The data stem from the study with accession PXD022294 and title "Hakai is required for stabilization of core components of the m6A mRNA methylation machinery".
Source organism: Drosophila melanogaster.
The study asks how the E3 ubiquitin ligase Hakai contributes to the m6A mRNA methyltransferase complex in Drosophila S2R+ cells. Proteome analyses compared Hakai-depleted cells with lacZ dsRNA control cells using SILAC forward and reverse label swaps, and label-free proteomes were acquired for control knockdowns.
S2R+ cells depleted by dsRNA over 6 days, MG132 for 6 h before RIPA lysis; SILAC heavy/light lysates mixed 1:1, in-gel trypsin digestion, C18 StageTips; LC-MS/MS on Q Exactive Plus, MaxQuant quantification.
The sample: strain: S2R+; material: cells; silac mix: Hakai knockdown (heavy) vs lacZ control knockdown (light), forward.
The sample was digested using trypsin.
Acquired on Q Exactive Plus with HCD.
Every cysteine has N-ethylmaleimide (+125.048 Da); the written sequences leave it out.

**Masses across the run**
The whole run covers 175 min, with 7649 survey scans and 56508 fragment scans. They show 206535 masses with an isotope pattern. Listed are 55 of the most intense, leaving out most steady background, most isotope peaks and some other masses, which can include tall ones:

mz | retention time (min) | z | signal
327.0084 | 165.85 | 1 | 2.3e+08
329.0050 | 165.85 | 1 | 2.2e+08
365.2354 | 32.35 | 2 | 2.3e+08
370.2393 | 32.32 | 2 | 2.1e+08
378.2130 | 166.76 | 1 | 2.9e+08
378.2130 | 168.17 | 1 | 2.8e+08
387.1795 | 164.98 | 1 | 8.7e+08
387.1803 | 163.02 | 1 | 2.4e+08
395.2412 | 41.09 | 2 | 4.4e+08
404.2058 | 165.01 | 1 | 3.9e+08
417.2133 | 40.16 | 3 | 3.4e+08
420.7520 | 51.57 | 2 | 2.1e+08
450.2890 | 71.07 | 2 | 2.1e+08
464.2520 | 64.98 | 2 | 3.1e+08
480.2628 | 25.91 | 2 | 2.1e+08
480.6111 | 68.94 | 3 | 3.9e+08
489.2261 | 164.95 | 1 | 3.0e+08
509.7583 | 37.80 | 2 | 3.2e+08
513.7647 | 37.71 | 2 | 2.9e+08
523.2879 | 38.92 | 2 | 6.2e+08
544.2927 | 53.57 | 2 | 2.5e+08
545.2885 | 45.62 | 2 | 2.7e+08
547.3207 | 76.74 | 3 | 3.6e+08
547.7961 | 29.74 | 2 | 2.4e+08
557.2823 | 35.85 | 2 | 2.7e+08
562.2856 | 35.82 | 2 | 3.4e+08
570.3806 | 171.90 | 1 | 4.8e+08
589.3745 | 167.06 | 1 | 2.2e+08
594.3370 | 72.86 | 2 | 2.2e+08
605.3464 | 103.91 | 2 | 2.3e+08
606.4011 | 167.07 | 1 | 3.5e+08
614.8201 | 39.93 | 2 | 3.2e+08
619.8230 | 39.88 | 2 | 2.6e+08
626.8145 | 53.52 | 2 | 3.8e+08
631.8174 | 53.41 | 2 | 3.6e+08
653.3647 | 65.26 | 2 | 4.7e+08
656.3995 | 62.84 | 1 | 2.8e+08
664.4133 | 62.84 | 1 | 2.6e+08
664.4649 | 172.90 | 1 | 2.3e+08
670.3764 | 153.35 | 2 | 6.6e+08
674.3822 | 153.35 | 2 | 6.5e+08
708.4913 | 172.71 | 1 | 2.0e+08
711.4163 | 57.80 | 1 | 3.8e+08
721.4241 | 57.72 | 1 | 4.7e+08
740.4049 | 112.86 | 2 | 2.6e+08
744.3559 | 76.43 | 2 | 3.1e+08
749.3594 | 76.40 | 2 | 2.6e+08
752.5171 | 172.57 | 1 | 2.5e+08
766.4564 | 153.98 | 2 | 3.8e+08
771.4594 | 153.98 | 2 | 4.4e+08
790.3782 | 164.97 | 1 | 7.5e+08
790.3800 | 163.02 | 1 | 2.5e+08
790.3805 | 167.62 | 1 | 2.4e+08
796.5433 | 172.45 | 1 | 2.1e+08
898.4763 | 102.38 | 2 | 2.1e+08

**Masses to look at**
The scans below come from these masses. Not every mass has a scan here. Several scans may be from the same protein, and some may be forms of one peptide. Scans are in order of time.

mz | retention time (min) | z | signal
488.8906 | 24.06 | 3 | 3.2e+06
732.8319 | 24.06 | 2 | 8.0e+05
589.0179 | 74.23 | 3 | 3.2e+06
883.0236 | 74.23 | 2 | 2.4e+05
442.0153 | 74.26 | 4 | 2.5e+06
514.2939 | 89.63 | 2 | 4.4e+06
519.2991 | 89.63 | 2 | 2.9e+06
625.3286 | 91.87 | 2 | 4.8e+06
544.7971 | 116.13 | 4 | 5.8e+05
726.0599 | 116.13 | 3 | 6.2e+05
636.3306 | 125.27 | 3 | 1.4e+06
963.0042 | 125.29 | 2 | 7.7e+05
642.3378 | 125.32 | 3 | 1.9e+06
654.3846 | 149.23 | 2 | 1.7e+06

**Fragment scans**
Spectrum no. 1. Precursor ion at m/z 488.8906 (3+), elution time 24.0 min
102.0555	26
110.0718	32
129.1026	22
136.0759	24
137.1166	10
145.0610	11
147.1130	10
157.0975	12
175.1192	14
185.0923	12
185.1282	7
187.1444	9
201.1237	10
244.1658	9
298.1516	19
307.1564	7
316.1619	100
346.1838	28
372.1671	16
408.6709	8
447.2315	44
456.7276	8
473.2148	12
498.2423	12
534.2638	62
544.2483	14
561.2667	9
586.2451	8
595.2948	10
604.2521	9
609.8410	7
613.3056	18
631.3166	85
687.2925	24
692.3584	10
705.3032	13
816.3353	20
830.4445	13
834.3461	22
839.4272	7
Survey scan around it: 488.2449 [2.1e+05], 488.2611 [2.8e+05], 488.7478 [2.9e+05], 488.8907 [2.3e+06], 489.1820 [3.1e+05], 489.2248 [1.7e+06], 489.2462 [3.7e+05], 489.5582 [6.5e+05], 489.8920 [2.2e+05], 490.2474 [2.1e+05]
Fragment assignments:
y1 +R: 175.1192
y3 +GN: 346.1838
y4 +T: 447.2315
y5 +S: 534.2638
y6 +P: 631.3166
y6(2+): 316.1619
b3 +YAH: 372.1671
b4 +T: 473.2148
b5 +M: 604.2521
b6 +T: 705.3032
b7 +E: 834.3461
y6-H2O: 613.3056
y6-H2O(2+): 307.1564
b5-H2O: 586.2451
b6-H2O: 687.2925
b7-H2O: 816.3353
b7-H2O(2+): 408.6709
internal PS-CO: 157.0975
internal PS: 185.0923
imm. E: 102.0555
imm. H: 110.0718
imm. Y: 136.0759
Putative IDs:
  YAHTMTEPSTGNR (prob. 99%)
Protein: Actin-histidine N-methyltransferase (Setd3, Q9W3U1)

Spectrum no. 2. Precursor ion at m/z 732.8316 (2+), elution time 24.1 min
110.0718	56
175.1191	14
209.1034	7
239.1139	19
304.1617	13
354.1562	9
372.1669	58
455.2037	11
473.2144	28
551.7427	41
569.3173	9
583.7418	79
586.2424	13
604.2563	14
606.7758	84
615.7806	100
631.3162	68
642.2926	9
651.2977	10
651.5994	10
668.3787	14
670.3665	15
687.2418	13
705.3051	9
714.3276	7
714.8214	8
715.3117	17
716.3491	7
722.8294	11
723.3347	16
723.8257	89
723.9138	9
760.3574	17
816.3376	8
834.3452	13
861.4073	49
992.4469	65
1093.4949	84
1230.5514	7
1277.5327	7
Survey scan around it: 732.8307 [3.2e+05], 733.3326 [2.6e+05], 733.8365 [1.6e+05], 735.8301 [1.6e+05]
Same neutral mass as scan 1, at another charge and at about the same time. Shared peaks include scan 1's b3, b4, b5, b6, b7, y1 and y6.
Fragment assignments:
y1 +R: 175.1191
y6: 631.3162
y7 +E: 760.3574
y8 +T: 861.4073
y9 +M: 992.4469
y10 +T: 1093.4949
y11 +H: 1230.5514
y11(2+): 615.7806
y12(2+) +A: 651.2977
b3 +YAH: 372.1669
b4 +T: 473.2144
b5 +M: 604.2563
b6 +T: 705.3051
b7 +E: 834.3452
y11-H2O(2+): 606.7758
y12-H2O(2+): 642.2926
b3-H2O: 354.1562
b4-H2O: 455.2037
b5-H2O: 586.2424
b7-H2O: 816.3376
p-H2O(2+): 723.8257
internal AH: 209.1034
internal HT: 239.1139
imm. H: 110.0718
Putative IDs:
  YAHTMTEPSTGNR (prob. 99%)
Protein: Actin-histidine N-methyltransferase (Setd3, Q9W3U1)

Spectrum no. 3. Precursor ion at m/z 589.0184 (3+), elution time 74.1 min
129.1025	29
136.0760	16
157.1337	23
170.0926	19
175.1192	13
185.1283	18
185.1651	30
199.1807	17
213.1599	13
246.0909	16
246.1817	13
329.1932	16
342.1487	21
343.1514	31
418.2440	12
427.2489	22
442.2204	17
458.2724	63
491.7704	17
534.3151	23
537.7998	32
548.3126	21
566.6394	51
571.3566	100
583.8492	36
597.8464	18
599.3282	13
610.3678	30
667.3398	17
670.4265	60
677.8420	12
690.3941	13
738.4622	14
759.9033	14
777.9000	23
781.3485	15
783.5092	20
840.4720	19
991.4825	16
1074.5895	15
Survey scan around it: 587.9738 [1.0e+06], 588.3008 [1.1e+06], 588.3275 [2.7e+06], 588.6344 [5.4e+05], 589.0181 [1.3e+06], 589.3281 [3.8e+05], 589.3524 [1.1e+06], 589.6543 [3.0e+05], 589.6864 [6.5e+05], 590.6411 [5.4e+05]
Fragment assignments:
y1 +R: 175.1192
y4 +SVP: 458.2724
y5 +L: 571.3566
y6 +V: 670.4265
y7 +L: 783.5092
b3 +ATR: 329.1932
b6 +PLA: 610.3678
b7 +K: 738.4622
b8(2+) +D: 427.2489
b9(2+) +E: 491.7704
b10(2+) +L: 548.3126
b11(2+) +V: 597.8464
b8-H2O(2+): 418.2440
internal LA-CO: 157.1337
internal LA: 185.1283
internal LV-CO: 185.1651
internal LV: 213.1599
Putative IDs:
  ATRPLAKDELVLSVPR (prob. 99%)
Protein: Actin-histidine N-methyltransferase (Setd3, Q9W3U1)

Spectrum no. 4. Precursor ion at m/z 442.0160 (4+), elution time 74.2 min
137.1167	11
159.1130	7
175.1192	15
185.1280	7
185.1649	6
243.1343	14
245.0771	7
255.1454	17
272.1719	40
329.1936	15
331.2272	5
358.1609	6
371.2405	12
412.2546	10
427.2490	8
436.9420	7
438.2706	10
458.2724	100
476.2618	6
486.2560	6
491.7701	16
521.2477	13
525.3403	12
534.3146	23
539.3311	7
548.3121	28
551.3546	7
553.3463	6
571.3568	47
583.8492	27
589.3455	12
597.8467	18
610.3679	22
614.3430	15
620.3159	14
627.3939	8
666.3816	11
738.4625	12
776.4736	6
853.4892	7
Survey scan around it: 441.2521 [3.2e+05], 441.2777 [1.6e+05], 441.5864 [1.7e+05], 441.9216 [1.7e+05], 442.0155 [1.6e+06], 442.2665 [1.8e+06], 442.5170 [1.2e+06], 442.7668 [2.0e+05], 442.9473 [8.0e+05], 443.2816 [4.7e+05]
The same neutral mass as scan 3, at another charge and at about the same time. Recurring here: that scan's b7, b8(2+), b9(2+), b10(2+), b11(2+), y1, y4 and y5.
Fragment assignments:
y1 +R: 175.1192
y2 +P: 272.1719
y3 +V: 371.2405
y4 +S: 458.2724
y5 +L: 571.3568
b3 +ATR: 329.1936
b5 +PL: 539.3311
b6 +A: 610.3679
b7 +K: 738.4625
b8 +D: 853.4892
b8(2+): 427.2490
b9(2+) +E: 491.7701
b10(2+) +L: 548.3121
b11(2+) +V: 597.8467
y2-NH3: 255.1454
y5-H2O: 553.3463
internal LA: 185.1280
internal EL: 243.1343
internal DE: 245.0771
internal DEL: 358.1609
internal KDEL: 486.2560
Putative IDs:
  ATRPLAKDELVLSVPR (prob. 99%)
Protein: Actin-histidine N-methyltransferase (Setd3, Q9W3U1)

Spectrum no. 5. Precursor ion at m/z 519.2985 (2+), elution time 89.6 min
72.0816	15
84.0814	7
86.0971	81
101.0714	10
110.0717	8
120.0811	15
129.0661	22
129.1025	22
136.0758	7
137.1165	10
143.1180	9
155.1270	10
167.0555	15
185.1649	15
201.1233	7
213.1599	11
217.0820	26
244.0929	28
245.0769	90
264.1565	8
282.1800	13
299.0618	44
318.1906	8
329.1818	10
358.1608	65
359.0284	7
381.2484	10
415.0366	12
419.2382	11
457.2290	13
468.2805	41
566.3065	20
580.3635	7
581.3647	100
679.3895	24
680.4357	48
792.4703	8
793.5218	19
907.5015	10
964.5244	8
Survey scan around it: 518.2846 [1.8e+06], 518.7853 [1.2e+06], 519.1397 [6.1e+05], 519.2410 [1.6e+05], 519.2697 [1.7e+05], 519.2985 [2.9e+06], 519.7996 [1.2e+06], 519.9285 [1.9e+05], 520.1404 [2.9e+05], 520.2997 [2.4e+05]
Fragment assignments:
y2 +PR(+10.01): 282.1800
y3 +V: 381.2484
y4 +S: 468.2805
y5 +L: 581.3647
y6 +V: 680.4357
y7 +L: 793.5218
b2 +DE: 245.0769
b3 +L: 358.1608
b4 +V: 457.2290
a2: 217.0820
internal LV-CO: 185.1649
internal LS: 201.1233
internal LV: 213.1599
imm. V: 72.0816
imm. L/I: 86.0971
Putative IDs:
  DELVLSVPR(+10.01) (prob. 99%)
Protein: Actin-histidine N-methyltransferase (Setd3, Q9W3U1)

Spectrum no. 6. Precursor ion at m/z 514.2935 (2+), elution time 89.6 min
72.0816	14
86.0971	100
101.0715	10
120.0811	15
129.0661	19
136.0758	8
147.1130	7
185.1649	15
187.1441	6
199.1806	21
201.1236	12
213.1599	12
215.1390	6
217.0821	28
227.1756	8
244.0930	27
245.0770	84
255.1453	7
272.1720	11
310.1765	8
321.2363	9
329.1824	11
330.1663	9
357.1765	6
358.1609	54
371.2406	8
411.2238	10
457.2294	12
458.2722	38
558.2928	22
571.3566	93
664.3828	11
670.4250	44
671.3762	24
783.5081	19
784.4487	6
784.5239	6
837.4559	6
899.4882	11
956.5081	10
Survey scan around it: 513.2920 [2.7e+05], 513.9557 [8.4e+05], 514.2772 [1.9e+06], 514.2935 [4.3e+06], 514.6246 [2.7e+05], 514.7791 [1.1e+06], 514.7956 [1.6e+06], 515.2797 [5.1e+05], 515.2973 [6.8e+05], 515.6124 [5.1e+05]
Relative to scan 5, this peptide measures about 10.01 Da lighter. The peaks in common include scan 5's b2, b3 and b4. Moved by the same mass: that scan's y2 to 272.1720, y3 to 371.2406, y4 to 458.2722, y5 to 571.3566, y6 to 670.4250.
Fragment assignments:
y2 +PR: 272.1720
y3 +V: 371.2406
y4 +S: 458.2722
y5 +L: 571.3566
y6 +V: 670.4250
y7 +L: 783.5081
b2 +DE: 245.0770
b3 +L: 358.1609
b4 +V: 457.2294
y2-NH3: 255.1453
a2: 217.0821
a3: 330.1663
internal LV-CO: 185.1649
internal LS: 201.1236
internal LV: 213.1599
imm. V: 72.0816
imm. L/I: 86.0971
Putative IDs:
  DELVLSVPR (prob. 99%)
Protein: Actin-histidine N-methyltransferase (Setd3, Q9W3U1)
Likely co-fragmented peptide: AGDLLFTYK [z=2] - b2 129.0661, y1 147.1130, b3 244.0930, y2 310.1765, b4 357.1765, y3 411.2238, y4 558.2928, y5 671.3762, y7 899.4882, y8 956.5081

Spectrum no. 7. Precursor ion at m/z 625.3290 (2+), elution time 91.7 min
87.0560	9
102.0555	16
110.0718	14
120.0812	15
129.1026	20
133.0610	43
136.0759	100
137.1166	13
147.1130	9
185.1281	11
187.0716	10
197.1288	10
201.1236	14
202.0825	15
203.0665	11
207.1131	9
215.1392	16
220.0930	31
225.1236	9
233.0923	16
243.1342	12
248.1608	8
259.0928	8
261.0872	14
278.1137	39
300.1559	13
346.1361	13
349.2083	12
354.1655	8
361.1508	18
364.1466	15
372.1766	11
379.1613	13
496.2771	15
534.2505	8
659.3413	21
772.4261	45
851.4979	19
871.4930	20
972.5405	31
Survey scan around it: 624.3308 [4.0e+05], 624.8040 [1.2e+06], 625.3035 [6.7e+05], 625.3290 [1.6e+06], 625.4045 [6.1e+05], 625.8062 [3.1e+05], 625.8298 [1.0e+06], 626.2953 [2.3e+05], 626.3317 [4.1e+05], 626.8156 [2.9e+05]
Fragment assignments:
y1 +K: 147.1130
y2 +T: 248.1608
y3 +T: 349.2083
y4 +F: 496.2771
y5 +Y: 659.3413
y6 +L: 772.4261
y7 +V: 871.4930
y8 +T: 972.5405
b2 +YN: 278.1137
b3 +T: 379.1613
y1-H2O: 129.1026
b2-NH3: 261.0872
b3-H2O: 361.1508
internal TV: 201.1236
imm. N: 87.0560
imm. F: 120.0812
imm. Y: 136.0759
Putative IDs:
  YNTVLYFTTK (prob. 99%)
Protein: Actin-histidine N-methyltransferase (Setd3, Q9W3U1)

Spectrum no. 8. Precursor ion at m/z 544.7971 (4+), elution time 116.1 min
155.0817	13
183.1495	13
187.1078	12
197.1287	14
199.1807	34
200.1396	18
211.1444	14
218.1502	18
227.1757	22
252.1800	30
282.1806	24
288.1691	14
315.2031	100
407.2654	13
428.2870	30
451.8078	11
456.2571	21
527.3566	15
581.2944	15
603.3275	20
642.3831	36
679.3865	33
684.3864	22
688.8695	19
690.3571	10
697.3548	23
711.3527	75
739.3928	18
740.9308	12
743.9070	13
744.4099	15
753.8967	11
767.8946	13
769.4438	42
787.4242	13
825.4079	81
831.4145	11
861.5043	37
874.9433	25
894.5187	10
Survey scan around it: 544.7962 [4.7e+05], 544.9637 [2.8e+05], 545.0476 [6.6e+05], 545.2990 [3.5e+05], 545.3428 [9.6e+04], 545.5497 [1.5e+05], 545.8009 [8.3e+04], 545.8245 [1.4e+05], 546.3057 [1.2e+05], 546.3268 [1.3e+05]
Fragment assignments:
y2 +AK: 218.1502
y3 +P: 315.2031
y4 +L: 428.2870
y5 +V: 527.3566
y6 +D: 642.3831
y11(2+): 679.3865
y12(2+) +E: 743.9070
y13(2+) +S: 787.4242
b4: 456.2571
b5 +F: 603.3275
b6 +S: 690.3571
b9(2+) +EWR: 581.2944
b11(2+) +PY: 711.3527
b12(2+) +I: 767.8946
b13(2+) +D: 825.4079
b14(2+) +V: 874.9433
y2-H2O: 200.1396
b2-H2O: 252.1800
internal LP-CO: 183.1495
internal LP: 211.1444
internal LPA: 282.1806
y12(2+) isotope: 744.4099
Putative IDs:
  IRGEFSEWRPYIDVLPAK (prob. 99%)
Protein: Actin-histidine N-methyltransferase (Setd3, Q9W3U1)

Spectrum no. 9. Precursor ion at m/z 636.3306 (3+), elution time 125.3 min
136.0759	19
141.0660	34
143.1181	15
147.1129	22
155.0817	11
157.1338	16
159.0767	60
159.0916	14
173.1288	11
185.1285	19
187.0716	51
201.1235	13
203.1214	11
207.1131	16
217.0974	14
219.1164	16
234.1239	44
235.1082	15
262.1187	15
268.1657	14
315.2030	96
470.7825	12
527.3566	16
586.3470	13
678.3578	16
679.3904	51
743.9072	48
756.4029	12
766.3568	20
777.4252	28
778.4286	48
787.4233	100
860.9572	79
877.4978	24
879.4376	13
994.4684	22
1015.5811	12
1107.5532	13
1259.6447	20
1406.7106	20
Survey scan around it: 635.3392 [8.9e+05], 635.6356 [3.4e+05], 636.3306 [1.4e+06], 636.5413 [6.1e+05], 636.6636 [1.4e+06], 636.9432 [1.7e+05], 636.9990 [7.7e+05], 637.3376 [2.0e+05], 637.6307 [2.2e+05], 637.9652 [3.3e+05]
Relative to scan 8, the neutral mass is about 269.19 Da lighter. The peaks in common include that scan's y3, y5, y11(2+), y12(2+) and y13(2+). Shifted by that mass: that scan's b4 to 187.0716 (b2 here).
Fragment assignments:
y1 +K: 147.1129
y3 +PA: 315.2030
y5 +VL: 527.3566
y9: 1015.5811
y10(2+) +R: 586.3470
y11(2+) +W: 679.3904
y12(2+) +E: 743.9072
y13(2+) +S: 787.4233
y14(2+) +F: 860.9572
b2 +GE: 187.0716
y2-NH3: 201.1235
a2: 159.0767
internal FS-CO: 207.1131
internal FS-H2O: 217.0974
internal FS: 235.1082
imm. Y: 136.0759
imm. W: 159.0916
Putative IDs:
  GEFSEWRPYIDVLPAK (prob. 99%)
Protein: Actin-histidine N-methyltransferase (Setd3, Q9W3U1)

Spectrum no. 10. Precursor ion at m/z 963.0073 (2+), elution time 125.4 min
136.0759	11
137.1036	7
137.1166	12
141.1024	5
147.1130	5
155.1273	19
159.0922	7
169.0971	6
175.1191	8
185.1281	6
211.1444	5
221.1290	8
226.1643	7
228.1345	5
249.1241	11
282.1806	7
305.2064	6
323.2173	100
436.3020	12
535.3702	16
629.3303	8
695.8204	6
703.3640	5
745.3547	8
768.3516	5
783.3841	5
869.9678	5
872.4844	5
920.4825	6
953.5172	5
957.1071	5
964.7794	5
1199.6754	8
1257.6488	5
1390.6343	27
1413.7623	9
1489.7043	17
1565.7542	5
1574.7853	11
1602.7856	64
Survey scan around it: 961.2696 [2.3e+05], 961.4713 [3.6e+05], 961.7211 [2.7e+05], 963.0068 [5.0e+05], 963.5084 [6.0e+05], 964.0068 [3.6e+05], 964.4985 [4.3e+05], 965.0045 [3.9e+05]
Fragment assignments:
y1 +K(+8.01): 155.1273
y2 +A: 226.1643
y3 +P: 323.2173
y4 +L: 436.3020
y5 +V: 535.3702
y14(2+): 869.9678
b11: 1390.6343
b11(2+): 695.8204
b12 +V: 1489.7043
b12(2+): 745.3547
b13 +L: 1602.7856
y1-H2O: 137.1166
y3-H2O: 305.2064
a13: 1574.7853
internal PA-CO: 141.1024
internal PA: 169.0971
internal LP: 211.1444
internal LPA: 282.1806
imm. Y: 136.0759
imm. W: 159.0922
Putative IDs:
  GEFSEWR(+10.01)PYIDVLPAK(+8.01) (prob. 90%)
Protein: Actin-histidine N-methyltransferase (Setd3, Q9W3U1)

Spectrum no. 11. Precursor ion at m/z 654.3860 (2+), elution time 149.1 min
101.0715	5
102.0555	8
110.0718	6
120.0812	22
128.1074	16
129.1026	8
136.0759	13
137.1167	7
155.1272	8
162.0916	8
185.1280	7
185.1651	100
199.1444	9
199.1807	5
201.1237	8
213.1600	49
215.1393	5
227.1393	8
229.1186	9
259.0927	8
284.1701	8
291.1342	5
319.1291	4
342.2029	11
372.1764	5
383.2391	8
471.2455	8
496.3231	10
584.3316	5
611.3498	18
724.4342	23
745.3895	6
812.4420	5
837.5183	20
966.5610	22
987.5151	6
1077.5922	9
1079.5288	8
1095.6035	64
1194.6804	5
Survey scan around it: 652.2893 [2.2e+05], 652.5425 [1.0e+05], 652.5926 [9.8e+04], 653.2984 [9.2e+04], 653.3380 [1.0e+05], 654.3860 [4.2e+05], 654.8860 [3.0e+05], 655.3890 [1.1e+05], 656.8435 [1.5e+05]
Fragment assignments:
y1 +K(+8.01): 155.1272
y2 +E: 284.1701
y3 +V: 383.2391
y4 +L: 496.3231
y5 +D: 611.3498
y6 +L: 724.4342
y7 +L: 837.5183
y8 +E: 966.5610
y9 +E: 1095.6035
y10 +V: 1194.6804
b2 +LV: 213.1600
b3 +E: 342.2029
b4 +E: 471.2455
b5 +L: 584.3316
b7 +LD: 812.4420
y1-H2O: 137.1167
y9-H2O: 1077.5922
a2: 185.1651
internal VE-CO: 201.1237
internal VE: 229.1186
internal EE: 259.0927
internal EEL: 372.1764
imm. E: 102.0555
Putative IDs:
  LVEELLDLVEK(+8.01) (prob. 99%)
Protein: Actin-histidine N-methyltransferase (Setd3, Q9W3U1)

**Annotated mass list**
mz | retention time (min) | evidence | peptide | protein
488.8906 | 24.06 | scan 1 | YAHTMTEPSTGNR | Setd3
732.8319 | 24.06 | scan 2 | YAHTMTEPSTGNR | Setd3
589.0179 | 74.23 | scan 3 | ATRPLAKDELVLSVPR | Setd3
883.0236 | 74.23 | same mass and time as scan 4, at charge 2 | ATRPLAKDELVLSVPR | Setd3
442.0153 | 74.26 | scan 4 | ATRPLAKDELVLSVPR | Setd3
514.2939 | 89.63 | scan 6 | DELVLSVPR | Setd3
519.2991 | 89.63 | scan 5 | DELVLSVPR(+10.01) | Setd3
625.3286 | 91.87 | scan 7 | YNTVLYFTTK | Setd3
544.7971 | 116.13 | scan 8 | IRGEFSEWRPYIDVLPAK | Setd3
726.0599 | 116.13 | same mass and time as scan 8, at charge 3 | IRGEFSEWRPYIDVLPAK | Setd3
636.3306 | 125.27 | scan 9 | GEFSEWRPYIDVLPAK | Setd3
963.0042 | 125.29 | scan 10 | GEFSEWR(+10.01)PYIDVLPAK(+8.01) | Setd3
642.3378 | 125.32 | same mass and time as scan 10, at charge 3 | GEFSEWR(+10.01)PYIDVLPAK(+8.01) | Setd3
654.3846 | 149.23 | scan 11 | LVEELLDLVEK(+8.01) | Setd3

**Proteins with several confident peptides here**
- Scans 1, 2, 3, 4, 5, 6, 7, 8, 9, 10 and 11: 7 peptides of Actin-histidine N-methyltransferase (Setd3, Q9W3U1). These scans cover residues 58-68, 149-164, 199-226 and 257-269 of its 537 residues.